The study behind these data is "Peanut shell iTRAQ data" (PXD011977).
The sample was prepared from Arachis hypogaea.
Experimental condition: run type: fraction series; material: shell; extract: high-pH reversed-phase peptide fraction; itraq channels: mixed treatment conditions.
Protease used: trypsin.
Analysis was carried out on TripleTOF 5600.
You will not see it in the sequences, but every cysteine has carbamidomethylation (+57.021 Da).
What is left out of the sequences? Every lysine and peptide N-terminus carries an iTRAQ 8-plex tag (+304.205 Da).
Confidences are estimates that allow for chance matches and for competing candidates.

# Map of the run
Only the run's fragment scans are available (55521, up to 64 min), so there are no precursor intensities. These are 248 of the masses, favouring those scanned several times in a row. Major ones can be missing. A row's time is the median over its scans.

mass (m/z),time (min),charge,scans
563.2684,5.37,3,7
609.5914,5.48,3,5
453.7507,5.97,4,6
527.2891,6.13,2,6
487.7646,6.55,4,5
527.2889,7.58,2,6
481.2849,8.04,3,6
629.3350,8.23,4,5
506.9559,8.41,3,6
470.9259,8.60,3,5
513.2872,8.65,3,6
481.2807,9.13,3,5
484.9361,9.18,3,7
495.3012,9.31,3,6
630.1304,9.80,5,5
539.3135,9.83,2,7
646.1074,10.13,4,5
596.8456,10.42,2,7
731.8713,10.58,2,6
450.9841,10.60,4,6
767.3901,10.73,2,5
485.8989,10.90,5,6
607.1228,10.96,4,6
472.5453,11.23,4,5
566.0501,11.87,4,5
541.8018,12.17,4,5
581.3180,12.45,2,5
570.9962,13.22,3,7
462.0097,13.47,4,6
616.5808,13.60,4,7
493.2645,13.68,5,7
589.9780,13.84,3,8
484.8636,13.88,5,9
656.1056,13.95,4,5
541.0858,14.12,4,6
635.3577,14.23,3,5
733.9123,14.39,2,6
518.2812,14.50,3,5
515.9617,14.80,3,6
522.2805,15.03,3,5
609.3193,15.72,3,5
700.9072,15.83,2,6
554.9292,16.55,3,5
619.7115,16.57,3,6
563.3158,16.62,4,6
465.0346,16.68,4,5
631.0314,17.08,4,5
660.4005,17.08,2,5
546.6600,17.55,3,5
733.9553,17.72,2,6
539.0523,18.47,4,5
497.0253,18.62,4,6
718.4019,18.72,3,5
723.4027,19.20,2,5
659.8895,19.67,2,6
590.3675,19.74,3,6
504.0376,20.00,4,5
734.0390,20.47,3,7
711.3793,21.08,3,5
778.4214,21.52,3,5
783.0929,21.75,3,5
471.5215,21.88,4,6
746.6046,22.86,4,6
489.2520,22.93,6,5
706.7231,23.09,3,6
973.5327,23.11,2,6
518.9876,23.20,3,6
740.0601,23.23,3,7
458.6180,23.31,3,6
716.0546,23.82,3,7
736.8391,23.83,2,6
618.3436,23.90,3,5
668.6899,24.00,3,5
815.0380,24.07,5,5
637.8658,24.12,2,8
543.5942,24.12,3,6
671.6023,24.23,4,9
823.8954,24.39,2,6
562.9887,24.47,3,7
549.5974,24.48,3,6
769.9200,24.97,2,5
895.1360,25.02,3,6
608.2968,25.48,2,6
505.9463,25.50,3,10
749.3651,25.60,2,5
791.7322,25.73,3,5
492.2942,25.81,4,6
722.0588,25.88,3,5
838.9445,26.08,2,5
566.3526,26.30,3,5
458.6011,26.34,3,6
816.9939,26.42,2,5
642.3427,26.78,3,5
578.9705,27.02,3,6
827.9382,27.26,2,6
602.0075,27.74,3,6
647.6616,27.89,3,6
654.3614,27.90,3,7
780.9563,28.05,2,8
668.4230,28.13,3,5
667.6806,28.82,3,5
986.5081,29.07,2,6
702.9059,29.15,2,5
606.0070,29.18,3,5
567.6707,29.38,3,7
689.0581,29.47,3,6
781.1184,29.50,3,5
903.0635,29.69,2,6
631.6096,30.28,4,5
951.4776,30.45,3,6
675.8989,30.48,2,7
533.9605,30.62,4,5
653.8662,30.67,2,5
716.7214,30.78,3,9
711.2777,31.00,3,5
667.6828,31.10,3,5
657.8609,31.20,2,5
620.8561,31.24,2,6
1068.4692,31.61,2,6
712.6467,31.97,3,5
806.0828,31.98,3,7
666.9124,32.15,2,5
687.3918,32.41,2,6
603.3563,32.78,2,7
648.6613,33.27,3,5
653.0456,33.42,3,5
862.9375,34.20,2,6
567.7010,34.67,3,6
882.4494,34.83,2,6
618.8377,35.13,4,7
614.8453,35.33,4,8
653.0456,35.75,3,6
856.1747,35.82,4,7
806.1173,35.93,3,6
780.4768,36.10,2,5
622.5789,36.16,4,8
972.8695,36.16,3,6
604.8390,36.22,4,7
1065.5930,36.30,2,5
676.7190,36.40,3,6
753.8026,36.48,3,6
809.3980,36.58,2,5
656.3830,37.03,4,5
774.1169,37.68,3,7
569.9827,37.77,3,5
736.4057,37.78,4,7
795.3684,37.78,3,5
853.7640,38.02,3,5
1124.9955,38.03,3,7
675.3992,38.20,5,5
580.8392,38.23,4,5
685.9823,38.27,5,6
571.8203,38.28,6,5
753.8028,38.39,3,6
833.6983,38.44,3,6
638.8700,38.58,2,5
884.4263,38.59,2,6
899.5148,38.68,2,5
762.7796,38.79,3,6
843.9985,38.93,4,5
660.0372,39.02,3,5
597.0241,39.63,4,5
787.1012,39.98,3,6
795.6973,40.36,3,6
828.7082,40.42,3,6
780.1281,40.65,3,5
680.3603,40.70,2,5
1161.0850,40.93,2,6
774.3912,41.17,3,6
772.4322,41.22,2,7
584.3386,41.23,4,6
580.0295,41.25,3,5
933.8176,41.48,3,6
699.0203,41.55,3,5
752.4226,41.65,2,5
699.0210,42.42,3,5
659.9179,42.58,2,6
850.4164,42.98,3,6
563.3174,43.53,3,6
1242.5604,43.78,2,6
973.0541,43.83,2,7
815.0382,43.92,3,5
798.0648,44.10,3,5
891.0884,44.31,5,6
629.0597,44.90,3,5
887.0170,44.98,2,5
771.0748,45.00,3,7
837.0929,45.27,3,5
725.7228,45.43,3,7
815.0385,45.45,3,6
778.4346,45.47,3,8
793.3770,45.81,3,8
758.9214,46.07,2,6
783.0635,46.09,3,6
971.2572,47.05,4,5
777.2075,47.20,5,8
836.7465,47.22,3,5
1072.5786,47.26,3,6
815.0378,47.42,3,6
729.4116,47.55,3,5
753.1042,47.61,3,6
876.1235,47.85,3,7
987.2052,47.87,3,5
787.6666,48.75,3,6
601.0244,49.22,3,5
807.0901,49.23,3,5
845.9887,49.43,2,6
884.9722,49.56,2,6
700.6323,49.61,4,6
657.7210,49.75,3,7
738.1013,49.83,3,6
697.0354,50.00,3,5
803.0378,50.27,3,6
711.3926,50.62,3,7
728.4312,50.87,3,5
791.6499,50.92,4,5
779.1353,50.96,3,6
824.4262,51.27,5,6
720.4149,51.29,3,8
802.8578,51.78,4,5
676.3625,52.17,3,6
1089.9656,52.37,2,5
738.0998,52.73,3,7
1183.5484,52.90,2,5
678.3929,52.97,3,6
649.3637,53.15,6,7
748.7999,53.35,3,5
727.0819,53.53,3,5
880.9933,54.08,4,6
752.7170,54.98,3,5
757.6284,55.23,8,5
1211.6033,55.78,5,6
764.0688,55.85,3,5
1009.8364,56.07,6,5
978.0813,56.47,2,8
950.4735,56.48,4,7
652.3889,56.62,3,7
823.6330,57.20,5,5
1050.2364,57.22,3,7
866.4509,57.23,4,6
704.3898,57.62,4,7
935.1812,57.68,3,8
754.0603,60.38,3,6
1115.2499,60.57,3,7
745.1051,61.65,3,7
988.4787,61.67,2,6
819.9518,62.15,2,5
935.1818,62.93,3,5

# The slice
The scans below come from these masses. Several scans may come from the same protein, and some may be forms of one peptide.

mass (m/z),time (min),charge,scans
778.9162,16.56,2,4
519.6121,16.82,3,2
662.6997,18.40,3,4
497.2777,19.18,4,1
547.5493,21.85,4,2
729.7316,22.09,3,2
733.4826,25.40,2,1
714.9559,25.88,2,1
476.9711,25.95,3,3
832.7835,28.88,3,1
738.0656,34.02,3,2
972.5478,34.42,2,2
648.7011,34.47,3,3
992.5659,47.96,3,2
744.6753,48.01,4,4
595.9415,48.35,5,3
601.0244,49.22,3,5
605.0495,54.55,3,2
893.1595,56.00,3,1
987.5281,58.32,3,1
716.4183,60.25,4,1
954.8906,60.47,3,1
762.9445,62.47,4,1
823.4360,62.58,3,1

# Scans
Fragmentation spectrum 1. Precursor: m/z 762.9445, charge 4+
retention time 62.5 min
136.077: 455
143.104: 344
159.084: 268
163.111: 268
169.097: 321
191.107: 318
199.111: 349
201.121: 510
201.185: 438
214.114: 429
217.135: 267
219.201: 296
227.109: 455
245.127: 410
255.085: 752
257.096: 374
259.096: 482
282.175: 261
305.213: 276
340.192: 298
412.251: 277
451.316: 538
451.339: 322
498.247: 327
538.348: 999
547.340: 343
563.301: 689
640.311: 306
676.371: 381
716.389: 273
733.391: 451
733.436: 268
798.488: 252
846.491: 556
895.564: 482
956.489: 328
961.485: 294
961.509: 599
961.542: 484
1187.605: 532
Putative IDs:
* EEIGLDPELVNVVTVLEPFLSK [0.90]
From: Nudix hydrolase domain-containing protein (Ahy_A03g011473, A0A445DQU1)
Marked peaks: tag ion 305.213, int. VNVV 412.251, y1+ 451.316, y2+ 538.348, b2+ 563.301, b3+ 676.371, b4+ 733.391, y4+ 798.488, b5+ 846.491, y5+ 895.564, b6+ 961.509, b8+ 1187.605

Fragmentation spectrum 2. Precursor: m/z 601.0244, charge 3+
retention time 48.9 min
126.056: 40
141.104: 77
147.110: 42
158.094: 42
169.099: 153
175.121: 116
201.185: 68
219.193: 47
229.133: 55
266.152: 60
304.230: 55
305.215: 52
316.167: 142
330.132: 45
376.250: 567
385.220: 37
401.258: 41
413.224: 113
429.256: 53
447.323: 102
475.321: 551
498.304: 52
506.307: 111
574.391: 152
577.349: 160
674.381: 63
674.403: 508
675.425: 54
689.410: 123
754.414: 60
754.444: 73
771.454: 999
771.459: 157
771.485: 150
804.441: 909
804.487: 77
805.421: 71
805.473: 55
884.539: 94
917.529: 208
Putative IDs:
* AVVDDILPPAFLAR [0.99]
From: MI domain-containing protein (Ahy_B01g054119, A0A445ATC1)
Marked peaks: int. PA-CO 141.104, y1-NH3+ 158.094, int. PA 169.099, y1+ 175.121, y2-NH3+ 229.133, int. PPA 266.152, tag ion 305.215, int. PAF 316.167, int. VDD 330.132, b1+ 376.250, a2+ 447.323, b2+ 475.321, y4+ 506.307, b3+ 574.391, y5+ 577.349, y6+ 674.403, b4+ 689.410, y7+ 771.454, b5+ 804.441, y8+ 884.539, b6+ 917.529

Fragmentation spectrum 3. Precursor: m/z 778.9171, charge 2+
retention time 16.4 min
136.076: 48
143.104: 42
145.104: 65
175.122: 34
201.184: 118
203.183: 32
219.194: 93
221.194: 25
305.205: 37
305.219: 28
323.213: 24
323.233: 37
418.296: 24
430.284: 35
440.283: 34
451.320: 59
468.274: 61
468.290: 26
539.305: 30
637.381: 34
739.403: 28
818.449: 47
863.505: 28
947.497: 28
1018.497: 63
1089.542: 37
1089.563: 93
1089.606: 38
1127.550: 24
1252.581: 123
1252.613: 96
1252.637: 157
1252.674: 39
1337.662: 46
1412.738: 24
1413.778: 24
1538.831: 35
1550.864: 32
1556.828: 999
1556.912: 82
Putative IDs:
* YAAEATSEVVGR [0.99]
From: Ribosomal protein S11 (Ahy_A06g026776, A0A445CLL3)
Marked peaks: Y immonium 136.076, y1+ 175.122, y4+ 430.284, a1+ 440.283, b1+ 468.274, b2+ 539.305, b4+ 739.403, y8+ 818.449, y9+ 947.497, y10+ 1018.497, y11+ 1089.563, b8+ 1127.550

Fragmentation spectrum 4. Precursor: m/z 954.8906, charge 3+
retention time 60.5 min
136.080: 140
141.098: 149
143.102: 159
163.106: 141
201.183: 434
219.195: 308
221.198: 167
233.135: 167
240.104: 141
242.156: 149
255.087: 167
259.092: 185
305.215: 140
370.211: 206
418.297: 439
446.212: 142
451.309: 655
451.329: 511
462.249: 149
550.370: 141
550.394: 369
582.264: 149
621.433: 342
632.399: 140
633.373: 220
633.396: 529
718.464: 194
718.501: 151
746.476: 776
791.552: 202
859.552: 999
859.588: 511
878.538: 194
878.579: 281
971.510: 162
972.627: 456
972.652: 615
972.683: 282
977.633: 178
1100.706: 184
Putative IDs:
* LTNIIIQQLDDAAGDVSGLAVK [0.90]
From: Cullin-associated NEDD8-dissociated protein 1 (Ahy_A01g000611, A0A445EL13)
Marked peaks: tag ion 305.215, int. IQQ 370.211, b1+ 418.297, y1+ 451.329, y2+ 550.394, y3+ 621.433, b3+ 633.396, b4+ 746.476, b5+ 859.552, y6+ 878.579, b6+ 972.652, y7+ 977.633, b7+ 1100.706

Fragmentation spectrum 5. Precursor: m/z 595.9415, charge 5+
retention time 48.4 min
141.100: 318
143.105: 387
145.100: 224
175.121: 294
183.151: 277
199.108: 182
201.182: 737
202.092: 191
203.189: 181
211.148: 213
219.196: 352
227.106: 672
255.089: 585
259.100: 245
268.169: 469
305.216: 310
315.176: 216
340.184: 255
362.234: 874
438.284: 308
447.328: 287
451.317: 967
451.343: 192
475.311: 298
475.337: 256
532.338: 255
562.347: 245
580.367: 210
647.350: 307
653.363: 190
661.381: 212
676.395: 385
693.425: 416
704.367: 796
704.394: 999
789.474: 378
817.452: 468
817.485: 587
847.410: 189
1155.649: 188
Putative IDs:
* GIGN[Deamidated]GLPLGAVVTTPEIASVMNQK [0.85]
From: alanine--glyoxylate transaminase (Ahy_A03g011931, A0A445DS99)
Marked peaks: int. PEI 340.184, b1+ 362.234, a2+ 447.328, y1+ 451.317, b2+ 475.311, b3+ 532.338, y2-NH3+ 562.347, y9-H2O++ 653.363, y3-NH3+ 676.395, y3+ 693.425, b5+ 704.394, a6+ 789.474, b6+ 817.485, b10+ 1155.649

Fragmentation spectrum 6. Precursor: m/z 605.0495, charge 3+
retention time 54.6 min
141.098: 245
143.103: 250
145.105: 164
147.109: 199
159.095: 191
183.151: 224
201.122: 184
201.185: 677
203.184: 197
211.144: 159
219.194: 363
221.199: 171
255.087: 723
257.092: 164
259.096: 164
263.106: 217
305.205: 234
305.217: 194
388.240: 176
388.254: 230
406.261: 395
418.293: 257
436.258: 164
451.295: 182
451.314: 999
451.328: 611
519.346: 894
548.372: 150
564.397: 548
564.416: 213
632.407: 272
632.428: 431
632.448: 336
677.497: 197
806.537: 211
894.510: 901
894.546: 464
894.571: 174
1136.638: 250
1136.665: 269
Putative IDs:
* TLLFDIELLK [0.99]
From: peptidylprolyl isomerase (Ahy_A04g017077, A0A445D9U1)
Marked peaks: b1+ 406.261, y1+ 451.314, b2+ 519.346, y2+ 564.397, b3+ 632.428, y3+ 677.497, y4+ 806.537, b5+ 894.510, b7+ 1136.638

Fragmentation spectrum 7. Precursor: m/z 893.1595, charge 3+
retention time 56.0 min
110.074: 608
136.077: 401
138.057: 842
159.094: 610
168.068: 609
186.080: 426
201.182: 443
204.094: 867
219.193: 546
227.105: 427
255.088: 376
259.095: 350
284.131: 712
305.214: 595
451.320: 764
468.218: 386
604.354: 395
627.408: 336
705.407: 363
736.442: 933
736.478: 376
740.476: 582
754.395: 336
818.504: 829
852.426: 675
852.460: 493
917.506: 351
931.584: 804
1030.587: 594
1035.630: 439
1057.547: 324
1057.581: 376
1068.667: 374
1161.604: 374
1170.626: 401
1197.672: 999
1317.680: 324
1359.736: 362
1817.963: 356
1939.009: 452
Putative IDs:
* EAVTIIHEYFLSDDIPELIR [0.90]
From: MI domain-containing protein (Ahy_B01g054119, A0A445ATC1)
Marked peaks: H immonium 110.074, Y immonium 136.077, b3+ 604.354, b4+ 705.407, y6+ 740.476, b10++ 754.395, b5+ 818.504, b6+ 931.584, y9+ 1057.547, y10+ 1170.626, b8+ 1197.672, y11+ 1317.680

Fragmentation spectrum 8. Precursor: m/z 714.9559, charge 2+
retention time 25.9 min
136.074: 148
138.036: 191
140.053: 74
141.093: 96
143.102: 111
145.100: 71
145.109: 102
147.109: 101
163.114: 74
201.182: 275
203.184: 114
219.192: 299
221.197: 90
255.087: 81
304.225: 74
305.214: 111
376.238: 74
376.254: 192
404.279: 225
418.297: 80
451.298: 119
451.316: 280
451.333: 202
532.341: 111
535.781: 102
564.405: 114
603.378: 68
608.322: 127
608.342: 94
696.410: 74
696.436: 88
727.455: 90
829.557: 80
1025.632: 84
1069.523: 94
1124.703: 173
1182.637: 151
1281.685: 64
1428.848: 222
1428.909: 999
Putative IDs:
* VGAFSVLK [0.90]
From: Cullin-associated NEDD8-dissociated protein 1 (Ahy_A01g000611, A0A445EL13)
Marked peaks: tag ion 305.214, b1+ 404.279, y1+ 451.316, b3+ 532.341, y2+ 564.405, y7+ 1025.632, precursor+ 1428.909

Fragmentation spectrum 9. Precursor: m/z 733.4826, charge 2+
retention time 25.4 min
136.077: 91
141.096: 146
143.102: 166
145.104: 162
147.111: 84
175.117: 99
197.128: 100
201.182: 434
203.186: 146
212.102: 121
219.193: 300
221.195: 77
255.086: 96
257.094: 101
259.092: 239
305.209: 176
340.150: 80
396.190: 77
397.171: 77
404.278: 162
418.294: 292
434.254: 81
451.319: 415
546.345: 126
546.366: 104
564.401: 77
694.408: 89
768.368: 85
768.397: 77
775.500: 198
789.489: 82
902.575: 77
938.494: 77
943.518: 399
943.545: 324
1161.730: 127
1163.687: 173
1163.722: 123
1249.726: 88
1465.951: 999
Putative IDs:
* VSGLQLLK [0.80]
From: aminocyclopropanecarboxylate oxidase (Ahy_B07g088238, A0A444YDZ3), if the peptide is right
Marked peaks: b1+ 404.278, y1+ 451.319, y2+ 564.401, b5+ 789.489, b6+ 902.575, precursor+ 1465.951

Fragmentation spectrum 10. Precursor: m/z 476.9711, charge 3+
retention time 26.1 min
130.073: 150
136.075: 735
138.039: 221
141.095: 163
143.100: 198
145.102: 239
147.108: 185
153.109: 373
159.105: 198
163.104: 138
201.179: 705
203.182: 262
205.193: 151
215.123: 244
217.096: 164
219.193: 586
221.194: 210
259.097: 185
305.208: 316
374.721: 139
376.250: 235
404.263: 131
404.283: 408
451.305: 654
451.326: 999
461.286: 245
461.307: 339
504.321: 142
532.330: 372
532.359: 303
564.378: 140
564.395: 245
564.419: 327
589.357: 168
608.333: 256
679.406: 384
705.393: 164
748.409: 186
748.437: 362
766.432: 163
Same neutral mass as scan 8, in a different charge state and at about the same time. Recurring here: that scan's b1+, b3+, y1+ and y2+.
Putative IDs:
* VGAFSVLK [0.99]
From: Cullin-associated NEDD8-dissociated protein 1 (Ahy_A01g000611, A0A445EL13)
Marked peaks: b1+ 404.283, y1+ 451.326, b2+ 461.307, y7-H2O++ 504.321, b3+ 532.330, y2+ 564.395, b4+ 679.406, b5-H2O+ 748.437, b5+ 766.432

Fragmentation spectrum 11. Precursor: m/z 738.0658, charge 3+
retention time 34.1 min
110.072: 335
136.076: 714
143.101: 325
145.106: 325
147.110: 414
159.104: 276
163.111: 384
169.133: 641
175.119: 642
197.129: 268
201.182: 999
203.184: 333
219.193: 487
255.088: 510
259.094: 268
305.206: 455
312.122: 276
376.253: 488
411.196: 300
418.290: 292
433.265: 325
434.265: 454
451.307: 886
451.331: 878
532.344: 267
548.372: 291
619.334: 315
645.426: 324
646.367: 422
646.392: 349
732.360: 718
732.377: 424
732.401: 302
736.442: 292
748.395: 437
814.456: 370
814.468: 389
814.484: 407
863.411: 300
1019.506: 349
Putative IDs:
* AGVNVSVVYGVMPPEAYR [0.90]
From: coproporphyrinogen oxidase (Ahy_B07g088937, A0A444YFW7)
Marked peaks: Y immonium 136.076, y1+ 175.119, b1+ 376.253, b2+ 433.265, b3+ 532.344, b4+ 646.392, y6+ 732.360, precursor-NH3+++ 732.377, b6-H2O+ 814.468, y7+ 863.411, y9+ 1019.506

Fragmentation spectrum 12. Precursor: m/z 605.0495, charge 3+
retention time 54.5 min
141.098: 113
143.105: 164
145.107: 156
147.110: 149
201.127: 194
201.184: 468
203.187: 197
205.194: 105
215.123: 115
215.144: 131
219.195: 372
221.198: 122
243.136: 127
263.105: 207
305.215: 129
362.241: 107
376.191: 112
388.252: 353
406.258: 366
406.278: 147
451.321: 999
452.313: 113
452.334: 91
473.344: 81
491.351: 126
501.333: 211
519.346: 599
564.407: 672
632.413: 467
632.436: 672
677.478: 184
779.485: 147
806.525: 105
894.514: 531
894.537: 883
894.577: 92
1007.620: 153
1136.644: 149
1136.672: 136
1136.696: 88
Same precursor as scan 6 and at about the same time. Shared peaks include scan 6's b1+, b2+, b3+, b5+, b7+, y1+, y2+ and y4+.
Putative IDs:
* TLLFDIELLK [0.99]
From: peptidylprolyl isomerase (Ahy_A04g017077, A0A445D9U1)
Marked peaks: b1+ 406.258, y1+ 451.321, a2+ 491.351, b2-H2O+ 501.333, b2+ 519.346, y2+ 564.407, b3+ 632.436, y3+ 677.478, b4+ 779.485, y4+ 806.525, b5+ 894.514, b6+ 1007.620, b7+ 1136.644

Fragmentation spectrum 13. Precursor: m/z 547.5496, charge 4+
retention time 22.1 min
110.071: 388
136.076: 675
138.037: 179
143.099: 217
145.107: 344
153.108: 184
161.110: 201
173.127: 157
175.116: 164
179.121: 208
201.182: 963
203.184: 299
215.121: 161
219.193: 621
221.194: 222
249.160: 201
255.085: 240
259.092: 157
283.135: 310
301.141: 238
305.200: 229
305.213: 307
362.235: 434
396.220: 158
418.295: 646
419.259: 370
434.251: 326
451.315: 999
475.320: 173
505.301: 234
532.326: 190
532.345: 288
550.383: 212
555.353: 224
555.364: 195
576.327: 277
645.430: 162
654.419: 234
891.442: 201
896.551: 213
Putative IDs:
* EAAEEGLISSSQMVK [0.90]
From: MI domain-containing protein (Ahy_B01g054119, A0A445ATC1)
Marked peaks: tag ion 305.213, b1+ 434.251, y1+ 451.315, y2+ 550.383, b3+ 576.327, b6+ 891.442

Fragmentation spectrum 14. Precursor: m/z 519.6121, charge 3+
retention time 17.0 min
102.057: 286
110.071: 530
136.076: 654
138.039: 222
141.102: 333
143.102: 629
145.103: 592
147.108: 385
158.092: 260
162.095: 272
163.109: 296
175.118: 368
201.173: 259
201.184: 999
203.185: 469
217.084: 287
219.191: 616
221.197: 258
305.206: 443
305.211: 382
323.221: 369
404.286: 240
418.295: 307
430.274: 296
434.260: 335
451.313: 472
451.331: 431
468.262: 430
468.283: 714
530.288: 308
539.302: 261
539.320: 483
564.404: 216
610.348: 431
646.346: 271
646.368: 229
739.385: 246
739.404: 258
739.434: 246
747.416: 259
Same neutral mass as scan 3, at another charge. Shared peaks include scan 3's b1+, y1+ and y4+.
Putative IDs:
* YAAEATSEVVGR [0.99]
From: Ribosomal protein S11 (Ahy_A06g026776, A0A445CLL3)
Marked peaks: Y immonium 136.076, y1-NH3+ 158.092, y1+ 175.118, tag ion 305.211, y4+ 430.274, b1+ 468.283, b2+ 539.320, b3+ 610.348, y6+ 646.346, b4+ 739.385

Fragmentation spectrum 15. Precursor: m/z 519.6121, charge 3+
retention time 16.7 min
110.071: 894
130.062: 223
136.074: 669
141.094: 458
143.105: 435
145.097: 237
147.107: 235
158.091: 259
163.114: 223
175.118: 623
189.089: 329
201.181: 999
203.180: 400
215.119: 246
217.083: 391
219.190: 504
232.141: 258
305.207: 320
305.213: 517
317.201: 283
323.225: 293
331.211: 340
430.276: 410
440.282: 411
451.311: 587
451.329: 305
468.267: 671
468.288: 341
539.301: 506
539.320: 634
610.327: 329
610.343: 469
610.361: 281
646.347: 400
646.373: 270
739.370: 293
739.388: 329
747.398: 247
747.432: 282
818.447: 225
Same precursor as scan 14 and at about the same time. Recurring here: scan 14's b2+, b3+, b4+, y1+, y4+ and y6+.
Putative IDs:
* YAAEATSEVVGR [0.99]
From: Ribosomal protein S11 (Ahy_A06g026776, A0A445CLL3)
Marked peaks: Y immonium 136.074, y1-NH3+ 158.091, y1+ 175.118, y2+ 232.141, tag ion 305.213, y3+ 331.211, y4+ 430.276, a1+ 440.282, b1+ 468.267, b2+ 539.320, b3+ 610.343, y6+ 646.347, b4+ 739.388, y7+ 747.398, y8+ 818.447

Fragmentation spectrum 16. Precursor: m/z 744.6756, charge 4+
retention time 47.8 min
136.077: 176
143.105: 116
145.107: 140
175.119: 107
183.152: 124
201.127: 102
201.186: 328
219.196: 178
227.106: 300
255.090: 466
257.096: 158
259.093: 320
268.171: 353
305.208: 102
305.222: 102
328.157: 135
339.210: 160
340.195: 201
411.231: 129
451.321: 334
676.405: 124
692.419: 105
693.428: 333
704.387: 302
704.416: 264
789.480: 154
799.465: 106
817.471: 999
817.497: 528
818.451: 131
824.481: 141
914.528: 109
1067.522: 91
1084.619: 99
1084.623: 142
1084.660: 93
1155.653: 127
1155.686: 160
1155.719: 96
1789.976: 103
Same neutral mass as scan 5, in a different charge state. Shared peaks include scan 5's b5+, b6+, b10+, y1+ and y3+.
Putative IDs:
* GIGN[Deamidated]GLPLGAVVTTPEIASVMNQK [0.85]
From: alanine--glyoxylate transaminase (Ahy_A03g011931, A0A445DS99)
Marked peaks: y1+ 451.321, y3-NH3+ 676.405, y3+ 693.428, b5+ 704.387, a6+ 789.480, b6-H2O+ 799.465, b6+ 817.471, b7+ 914.528, b9+ 1084.623, b10+ 1155.653

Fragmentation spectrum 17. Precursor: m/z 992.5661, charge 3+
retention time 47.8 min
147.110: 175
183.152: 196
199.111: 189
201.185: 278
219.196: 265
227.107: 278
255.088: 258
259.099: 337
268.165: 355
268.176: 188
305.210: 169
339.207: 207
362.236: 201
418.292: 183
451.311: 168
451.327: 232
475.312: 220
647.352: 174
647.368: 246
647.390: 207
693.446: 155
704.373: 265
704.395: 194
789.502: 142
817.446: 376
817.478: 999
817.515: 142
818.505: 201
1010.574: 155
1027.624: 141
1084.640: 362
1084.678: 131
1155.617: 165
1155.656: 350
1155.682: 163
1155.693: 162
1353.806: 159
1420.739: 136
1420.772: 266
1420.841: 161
The same neutral mass as scan 16, in a different charge state and at about the same time. The peaks in common include scan 16's b5+, b6+, b9+, b10+ and y1+.
Putative IDs:
* GIGN[Deamidated]GLPLGAVVTTPEIASVMNQK [0.95]
From: alanine--glyoxylate transaminase (Ahy_A03g011931, A0A445DS99)
Marked peaks: int. GLP 268.165, b1+ 362.236, y1+ 451.311, b2+ 475.312, b4+ 647.368, b5+ 704.395, b6+ 817.478, y6+ 1010.574, b8+ 1027.624, b9+ 1084.640, b10+ 1155.656, b12+ 1353.806, y10+ 1420.772

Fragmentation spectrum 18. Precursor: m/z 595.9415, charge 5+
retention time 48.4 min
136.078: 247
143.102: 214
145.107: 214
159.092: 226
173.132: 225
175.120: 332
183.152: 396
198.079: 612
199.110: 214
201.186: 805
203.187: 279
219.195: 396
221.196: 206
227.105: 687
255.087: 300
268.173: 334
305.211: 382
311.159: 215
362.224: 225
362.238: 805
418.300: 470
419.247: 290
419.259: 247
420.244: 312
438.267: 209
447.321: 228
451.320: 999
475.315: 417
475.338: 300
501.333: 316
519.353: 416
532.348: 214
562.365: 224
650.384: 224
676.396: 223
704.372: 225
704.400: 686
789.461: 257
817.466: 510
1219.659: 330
The same precursor as scan 5 and at about the same time. The peaks in common include scan 5's b1+, b2+, b3+, b5+, b6+ and y1+.
Putative IDs:
* GIGN[Deamidated]GLPLGAVVTTPEIASVMNQK [0.85]
From: alanine--glyoxylate transaminase (Ahy_A03g011931, A0A445DS99)
Marked peaks: b1+ 362.238, a2+ 447.321, y1+ 451.320, b2+ 475.315, b3+ 532.348, y2-NH3+ 562.365, y3-NH3+ 676.396, b5+ 704.400, b6+ 817.466

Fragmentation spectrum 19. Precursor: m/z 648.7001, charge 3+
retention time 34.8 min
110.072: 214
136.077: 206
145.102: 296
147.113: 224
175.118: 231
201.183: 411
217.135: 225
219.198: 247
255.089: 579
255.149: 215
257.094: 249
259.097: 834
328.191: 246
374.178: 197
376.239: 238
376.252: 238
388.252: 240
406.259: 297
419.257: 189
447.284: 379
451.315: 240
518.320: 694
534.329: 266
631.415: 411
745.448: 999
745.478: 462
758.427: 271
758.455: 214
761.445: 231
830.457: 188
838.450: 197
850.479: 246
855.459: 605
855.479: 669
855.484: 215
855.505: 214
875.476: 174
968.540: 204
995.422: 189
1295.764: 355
Putative IDs:
* TAGNLSQLPPFELPR [0.99]
From: Plastid lipid-associated protein/fibrillin conserved domain-containing protein (Ahy_A09g043358, A0A445BI89)
Marked peaks: y1+ 175.118, y2-NH3+ 255.149, b1+ 406.259, b3+ 534.329, y6+ 758.427, b5+ 761.445, b6-H2O+ 830.457, y7-NH3+ 838.450, y7+ 855.479, y8+ 968.540

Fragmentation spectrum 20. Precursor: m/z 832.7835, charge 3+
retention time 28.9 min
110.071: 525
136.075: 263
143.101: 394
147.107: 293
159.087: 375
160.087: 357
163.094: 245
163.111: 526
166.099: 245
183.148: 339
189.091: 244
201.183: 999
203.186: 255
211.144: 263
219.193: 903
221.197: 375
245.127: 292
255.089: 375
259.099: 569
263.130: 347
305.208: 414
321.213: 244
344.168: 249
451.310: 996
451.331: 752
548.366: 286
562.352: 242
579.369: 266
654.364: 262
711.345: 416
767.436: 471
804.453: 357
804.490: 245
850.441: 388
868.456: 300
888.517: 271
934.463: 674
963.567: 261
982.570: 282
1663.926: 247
Putative IDs:
* GYEITLPLEDEQPQQK [0.80]
From: Histone deacetylase interacting domain-containing protein (Ahy_B03g062678, A0A444ZV50), if the peptide is right
Marked peaks: Y immonium 136.075, tag ion 305.208, y1+ 451.310, y2-NH3+ 562.352, y2+ 579.369, y4+ 804.490, b5-H2O+ 850.441, b5+ 868.456

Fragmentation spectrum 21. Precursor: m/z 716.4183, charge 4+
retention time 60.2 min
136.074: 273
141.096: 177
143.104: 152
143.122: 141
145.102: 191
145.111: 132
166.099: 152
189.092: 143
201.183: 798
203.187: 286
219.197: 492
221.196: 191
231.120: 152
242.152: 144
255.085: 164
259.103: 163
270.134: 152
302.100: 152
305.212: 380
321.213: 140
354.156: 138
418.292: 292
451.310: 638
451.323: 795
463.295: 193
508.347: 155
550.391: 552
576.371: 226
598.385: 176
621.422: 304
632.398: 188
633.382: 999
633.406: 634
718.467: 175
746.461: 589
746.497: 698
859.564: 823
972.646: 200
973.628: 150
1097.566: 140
Same neutral mass as scan 4, in a different charge state and at about the same time. Recurring here: scan 4's b1+, b3+, b4+, b5+, b6+, y1+, y2+ and y3+.
Putative IDs:
* LTNIIIQQLDDAAGDVSGLAVK [0.90]
From: Cullin-associated NEDD8-dissociated protein 1 (Ahy_A01g000611, A0A445EL13)
Marked peaks: int. GLA 242.152, int. DDA 302.100, tag ion 305.212, b1+ 418.292, y1+ 451.323, y2+ 550.391, y3+ 621.422, b3+ 633.382, b4+ 746.461, b5+ 859.564, b6+ 972.646

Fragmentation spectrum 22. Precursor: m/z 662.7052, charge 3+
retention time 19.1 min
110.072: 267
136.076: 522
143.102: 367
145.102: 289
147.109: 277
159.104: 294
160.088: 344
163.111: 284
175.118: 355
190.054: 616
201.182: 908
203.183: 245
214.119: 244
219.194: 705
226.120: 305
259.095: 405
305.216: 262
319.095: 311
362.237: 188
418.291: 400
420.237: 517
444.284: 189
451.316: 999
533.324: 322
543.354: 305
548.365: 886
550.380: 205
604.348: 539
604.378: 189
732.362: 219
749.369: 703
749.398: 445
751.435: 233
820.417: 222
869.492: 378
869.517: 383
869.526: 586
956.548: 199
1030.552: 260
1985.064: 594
Putative IDs:
* RVPPDSPLAPQWYR [0.90]
From: Glutathione peroxidase (Ahy_B03g064099, A0A444ZYV6)
Marked peaks: Y immonium 136.076, y1+ 175.118, tag ion 305.216, b2-NH3+ 543.354, y5+ 749.369, y6+ 820.417, b5+ 869.517, b6+ 956.548, y8+ 1030.552

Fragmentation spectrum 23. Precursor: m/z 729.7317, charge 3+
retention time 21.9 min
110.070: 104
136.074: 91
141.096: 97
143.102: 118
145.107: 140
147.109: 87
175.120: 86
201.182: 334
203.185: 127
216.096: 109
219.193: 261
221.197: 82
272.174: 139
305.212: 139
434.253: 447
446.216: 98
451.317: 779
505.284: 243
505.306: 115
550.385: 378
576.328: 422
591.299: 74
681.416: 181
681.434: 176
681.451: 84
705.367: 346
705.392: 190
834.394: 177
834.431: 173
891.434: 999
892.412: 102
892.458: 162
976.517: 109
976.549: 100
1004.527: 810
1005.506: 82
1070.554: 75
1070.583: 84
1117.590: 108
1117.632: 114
Same neutral mass as scan 13, at another charge and at about the same time. The peaks in common include that scan's b1+, b3+, b6+, y1+ and y2+.
Putative IDs:
* EAAEEGLISSSQMVK [0.99]
From: MI domain-containing protein (Ahy_B01g054119, A0A445ATC1)
Marked peaks: int. SQ 216.096, tag ion 305.212, b1+ 434.253, y1+ 451.317, b2+ 505.284, y2+ 550.385, b3+ 576.328, y3+ 681.434, b4+ 705.367, b5+ 834.431, b6+ 891.434, a7+ 976.517, b7+ 1004.527, y7+ 1070.583, b8+ 1117.590

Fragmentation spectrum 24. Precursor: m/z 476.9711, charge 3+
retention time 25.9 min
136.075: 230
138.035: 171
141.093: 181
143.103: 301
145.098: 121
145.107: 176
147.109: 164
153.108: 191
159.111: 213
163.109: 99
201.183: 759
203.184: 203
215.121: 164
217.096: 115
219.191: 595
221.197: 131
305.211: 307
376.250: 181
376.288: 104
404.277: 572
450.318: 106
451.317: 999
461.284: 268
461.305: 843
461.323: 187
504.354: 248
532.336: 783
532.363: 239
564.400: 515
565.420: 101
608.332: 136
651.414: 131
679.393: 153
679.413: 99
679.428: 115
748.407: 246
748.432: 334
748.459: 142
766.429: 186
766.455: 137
The same precursor as scan 10 and at about the same time. Shared peaks include that scan's b1+, b2+, b3+, b4+, b5+, y1+ and y2+.
Putative IDs:
* VGAFSVLK [0.99]
From: Cullin-associated NEDD8-dissociated protein 1 (Ahy_A01g000611, A0A445EL13)
Marked peaks: tag ion 305.211, a1+ 376.288, b1+ 404.277, y1+ 451.317, b2+ 461.305, a3+ 504.354, b3+ 532.336, y2+ 564.400, a4+ 651.414, b4+ 679.413, b5-H2O+ 748.432, b5+ 766.429

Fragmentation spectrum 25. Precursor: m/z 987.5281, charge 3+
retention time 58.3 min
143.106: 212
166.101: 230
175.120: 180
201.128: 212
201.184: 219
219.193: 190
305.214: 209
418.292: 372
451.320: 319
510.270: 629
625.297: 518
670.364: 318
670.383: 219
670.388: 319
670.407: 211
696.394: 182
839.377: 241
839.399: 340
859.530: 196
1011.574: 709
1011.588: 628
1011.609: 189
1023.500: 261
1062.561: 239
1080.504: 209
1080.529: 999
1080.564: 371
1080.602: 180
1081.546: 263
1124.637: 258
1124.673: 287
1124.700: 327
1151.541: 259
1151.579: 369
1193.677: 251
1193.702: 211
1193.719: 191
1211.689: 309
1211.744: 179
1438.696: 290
Putative IDs:
* LHDLLDISPTLSEAAGAIVDDSFTR [0.99]
From: Phospholipid/glycerol acyltransferase domain-containing protein (Ahy_A04g020579, A0A445DI10)
Marked peaks: y1+ 175.120, tag ion 305.214, b1+ 418.292, y4+ 510.270, y5+ 625.297, b3+ 670.383, b10-H2O++ 696.394, y7+ 839.399, b6+ 1011.574, y9+ 1023.500, y10+ 1080.529, y21-H2O++ 1080.564, b7+ 1124.673, y11+ 1151.579, b8-H2O+ 1193.677, b8+ 1211.689, y14+ 1438.696

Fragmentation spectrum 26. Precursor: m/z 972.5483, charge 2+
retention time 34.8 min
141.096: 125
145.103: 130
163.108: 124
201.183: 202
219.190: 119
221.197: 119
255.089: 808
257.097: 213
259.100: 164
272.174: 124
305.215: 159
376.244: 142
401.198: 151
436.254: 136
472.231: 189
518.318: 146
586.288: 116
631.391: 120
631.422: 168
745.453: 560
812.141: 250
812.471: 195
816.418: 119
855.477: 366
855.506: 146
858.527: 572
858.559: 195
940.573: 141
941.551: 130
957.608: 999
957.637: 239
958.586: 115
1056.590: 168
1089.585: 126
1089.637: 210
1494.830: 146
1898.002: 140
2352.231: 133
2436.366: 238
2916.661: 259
Putative IDs:
* TAGNLSQLPPFELPR [0.60]
From: Plastid lipid-associated protein/fibrillin conserved domain-containing protein (Ahy_A09g043358, A0A445BI89), if the peptide is right
Marked peaks: y2+ 272.174, tag ion 305.215, y7+ 855.477, b8+ 1089.637

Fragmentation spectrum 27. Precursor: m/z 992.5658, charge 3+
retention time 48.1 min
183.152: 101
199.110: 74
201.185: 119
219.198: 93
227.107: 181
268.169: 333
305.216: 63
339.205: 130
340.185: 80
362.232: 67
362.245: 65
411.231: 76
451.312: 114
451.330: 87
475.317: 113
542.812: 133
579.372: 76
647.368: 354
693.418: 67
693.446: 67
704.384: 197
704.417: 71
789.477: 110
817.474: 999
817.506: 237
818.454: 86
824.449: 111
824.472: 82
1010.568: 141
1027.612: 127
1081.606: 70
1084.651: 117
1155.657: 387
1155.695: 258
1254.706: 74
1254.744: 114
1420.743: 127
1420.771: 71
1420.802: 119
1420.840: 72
The same precursor as scan 17 and at about the same time. Recurring here: scan 17's b5+, b6+, b8+, b9+, b10+, y1+, y6+ and y10+.
Putative IDs:
* GIGN[Deamidated]GLPLGAVVTTPEIASVMNQK [0.98]
From: alanine--glyoxylate transaminase (Ahy_A03g011931, A0A445DS99)
Marked peaks: int. PEI 340.185, b1+ 362.232, y1+ 451.312, b2+ 475.317, y2+ 579.372, b4+ 647.368, y3+ 693.418, b5+ 704.384, a6+ 789.477, b6+ 817.474, y4+ 824.449, y6+ 1010.568, b8+ 1027.612, y7+ 1081.606, b9+ 1084.651, b10+ 1155.657, b11+ 1254.744, y10+ 1420.771

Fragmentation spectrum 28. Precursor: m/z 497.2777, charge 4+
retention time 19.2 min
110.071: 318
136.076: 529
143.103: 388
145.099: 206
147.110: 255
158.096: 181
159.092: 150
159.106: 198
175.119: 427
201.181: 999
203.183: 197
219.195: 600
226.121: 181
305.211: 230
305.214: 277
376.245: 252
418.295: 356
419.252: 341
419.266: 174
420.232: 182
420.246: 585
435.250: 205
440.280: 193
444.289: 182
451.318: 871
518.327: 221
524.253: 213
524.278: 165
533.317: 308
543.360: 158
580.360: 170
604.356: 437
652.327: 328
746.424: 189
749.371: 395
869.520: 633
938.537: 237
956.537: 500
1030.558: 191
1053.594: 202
Same neutral mass as scan 22, at another charge and at about the same time. The peaks in common include that scan's b5+, b6+, y1+, y5+ and y8+.
Putative IDs:
* RVPPDSPLAPQWYR [0.99]
From: Glutathione peroxidase (Ahy_B03g064099, A0A444ZYV6)
Marked peaks: Y immonium 136.076, W immonium 159.092, y1+ 175.119, tag ion 305.214, y3+ 524.253, b2-NH3+ 543.360, y4+ 652.327, y5+ 749.371, b5+ 869.520, b6-H2O+ 938.537, b6+ 956.537, y8+ 1030.558, b7+ 1053.594

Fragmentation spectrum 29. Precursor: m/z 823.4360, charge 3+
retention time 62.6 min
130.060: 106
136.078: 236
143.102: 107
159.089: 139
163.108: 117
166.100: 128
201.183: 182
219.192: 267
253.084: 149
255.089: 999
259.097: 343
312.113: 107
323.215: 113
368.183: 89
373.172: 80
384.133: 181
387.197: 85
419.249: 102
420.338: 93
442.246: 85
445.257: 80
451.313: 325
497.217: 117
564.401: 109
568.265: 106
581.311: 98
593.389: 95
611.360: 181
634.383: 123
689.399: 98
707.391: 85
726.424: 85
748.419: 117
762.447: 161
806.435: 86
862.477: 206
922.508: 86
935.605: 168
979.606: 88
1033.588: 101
Putative IDs: unknown

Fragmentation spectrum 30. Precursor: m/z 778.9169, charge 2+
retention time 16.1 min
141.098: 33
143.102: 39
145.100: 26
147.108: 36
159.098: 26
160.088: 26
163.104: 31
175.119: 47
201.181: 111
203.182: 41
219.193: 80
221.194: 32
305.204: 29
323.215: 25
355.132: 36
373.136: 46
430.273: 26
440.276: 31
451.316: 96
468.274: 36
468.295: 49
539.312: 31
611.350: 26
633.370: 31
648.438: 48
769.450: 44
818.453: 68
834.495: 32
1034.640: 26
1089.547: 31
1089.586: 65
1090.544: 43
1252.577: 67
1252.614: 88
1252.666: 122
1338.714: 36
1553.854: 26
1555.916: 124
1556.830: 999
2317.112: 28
The same precursor as scan 3 and at about the same time. Shared peaks include scan 3's b1+, b2+, y1+, y4+ and y11+.
Putative IDs:
* YAAEATSEVVGR [0.90]
From: Ribosomal protein S11 (Ahy_A06g026776, A0A445CLL3)
Marked peaks: y1+ 175.119, y4+ 430.273, a1+ 440.276, b1+ 468.274, b2+ 539.312, y11+ 1089.547

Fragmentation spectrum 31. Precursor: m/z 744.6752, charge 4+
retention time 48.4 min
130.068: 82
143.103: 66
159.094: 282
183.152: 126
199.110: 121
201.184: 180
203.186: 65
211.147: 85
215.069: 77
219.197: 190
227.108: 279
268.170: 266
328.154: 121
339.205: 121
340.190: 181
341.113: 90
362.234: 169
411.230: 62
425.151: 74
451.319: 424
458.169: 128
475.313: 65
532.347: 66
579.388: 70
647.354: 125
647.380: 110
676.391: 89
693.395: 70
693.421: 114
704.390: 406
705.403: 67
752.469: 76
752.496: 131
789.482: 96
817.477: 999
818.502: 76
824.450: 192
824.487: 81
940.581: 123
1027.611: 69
Same neutral mass as scan 5, at another charge and at about the same time. Shared peaks include scan 5's b1+, b2+, b3+, b5+, b6+, y1+ and y3+.
Putative IDs:
* GIGN[Deamidated]GLPLGAVVTTPEIASVMNQK [0.90]
From: alanine--glyoxylate transaminase (Ahy_A03g011931, A0A445DS99)
Marked peaks: int. TP 199.110, int. LP 211.147, int. TPE 328.154, int. PLGA 339.205, int. PEI 340.190, b1+ 362.234, y1+ 451.319, b2+ 475.313, b3+ 532.347, y2+ 579.388, b4+ 647.354, y3-NH3+ 676.391, y3+ 693.421, b5+ 704.390, a6+ 789.482, b6+ 817.477, y4+ 824.450, b8+ 1027.611

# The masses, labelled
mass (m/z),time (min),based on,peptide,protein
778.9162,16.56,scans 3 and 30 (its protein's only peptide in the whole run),YAAEATSEVVGR,Ribosomal protein S11 (A0A445CLL3) (rests on one peptide)
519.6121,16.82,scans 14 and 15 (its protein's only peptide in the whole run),YAAEATSEVVGR,Ribosomal protein S11 (A0A445CLL3) (rests on one peptide)
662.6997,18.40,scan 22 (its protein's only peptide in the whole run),RVPPDSPLAPQWYR,Glutathione peroxidase (A0A444ZYV6) (rests on one peptide)
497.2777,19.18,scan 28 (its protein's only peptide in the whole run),RVPPDSPLAPQWYR,Glutathione peroxidase (A0A444ZYV6) (rests on one peptide)
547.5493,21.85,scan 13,EAAEEGLISSSQMVK,MI domain-containing protein (A0A445ATC1)
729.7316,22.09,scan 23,EAAEEGLISSSQMVK,MI domain-containing protein (A0A445ATC1)
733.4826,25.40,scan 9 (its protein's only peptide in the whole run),VSGLQLLK (uncertain),"aminocyclopropanecarboxylate oxidase (A0A444YDZ3), if the peptide is right (rests on one peptide)"
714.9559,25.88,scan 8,VGAFSVLK,Cullin-associated NEDD8-dissociated protein 1 (A0A445EL13)
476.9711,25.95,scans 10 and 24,VGAFSVLK,Cullin-associated NEDD8-dissociated protein 1 (A0A445EL13)
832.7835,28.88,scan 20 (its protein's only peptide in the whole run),GYEITLPLEDEQPQQK (uncertain),"Histone deacetylase interacting domain-containing protein (A0A444ZV50), if the peptide is right (rests on one peptide)"
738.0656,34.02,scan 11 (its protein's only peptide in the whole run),AGVNVSVVYGVMPPEAYR,coproporphyrinogen oxidase (A0A444YFW7) (rests on one peptide)
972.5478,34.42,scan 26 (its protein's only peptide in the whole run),TAGNLSQLPPFELPR (uncertain),"Plastid lipid-associated protein/fibrillin conserved domain-containing protein (A0A445BI89), if the peptide is right (rests on one peptide)"
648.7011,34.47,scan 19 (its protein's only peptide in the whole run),TAGNLSQLPPFELPR,Plastid lipid-associated protein/fibrillin conserved domain-containing protein (A0A445BI89) (rests on one peptide)
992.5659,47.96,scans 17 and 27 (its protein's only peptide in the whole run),GIGN[Deamidated]GLPLGAVVTTPEIASVMNQK,alanine--glyoxylate transaminase (A0A445DS99) (rests on one peptide)
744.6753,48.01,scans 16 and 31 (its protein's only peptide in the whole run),GIGN[Deamidated]GLPLGAVVTTPEIASVMNQK,alanine--glyoxylate transaminase (A0A445DS99) (rests on one peptide)
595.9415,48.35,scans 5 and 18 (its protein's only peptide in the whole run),GIGN[Deamidated]GLPLGAVVTTPEIASVMNQK,alanine--glyoxylate transaminase (A0A445DS99) (rests on one peptide)
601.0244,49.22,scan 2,AVVDDILPPAFLAR,MI domain-containing protein (A0A445ATC1)
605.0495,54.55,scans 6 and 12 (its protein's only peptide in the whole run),TLLFDIELLK,peptidylprolyl isomerase (A0A445D9U1) (rests on one peptide)
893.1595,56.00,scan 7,EAVTIIHEYFLSDDIPELIR,MI domain-containing protein (A0A445ATC1)
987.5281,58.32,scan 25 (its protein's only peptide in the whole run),LHDLLDISPTLSEAAGAIVDDSFTR,Phospholipid/glycerol acyltransferase domain-containing protein (A0A445DI10) (rests on one peptide)
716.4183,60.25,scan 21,LTNIIIQQLDDAAGDVSGLAVK,Cullin-associated NEDD8-dissociated protein 1 (A0A445EL13)
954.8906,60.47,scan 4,LTNIIIQQLDDAAGDVSGLAVK,Cullin-associated NEDD8-dissociated protein 1 (A0A445EL13)
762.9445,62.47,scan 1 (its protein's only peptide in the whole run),EEIGLDPELVNVVTVLEPFLSK,Nudix hydrolase domain-containing protein (A0A445DQU1) (rests on one peptide)
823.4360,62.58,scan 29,unknown,-

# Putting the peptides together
- Scans 2, 7, 13 and 23: 3 peptides of MI domain-containing protein (Ahy_B01g054119, A0A445ATC1). These scans cover residues 229-242, 349-363 and 426-445 of its 954 residues.
- Scans 4, 8, 10, 21 and 24: 2 peptides of Cullin-associated NEDD8-dissociated protein 1 (Ahy_A01g000611, A0A445EL13). These scans cover residues 47-68 and 443-450 of its 1217 residues.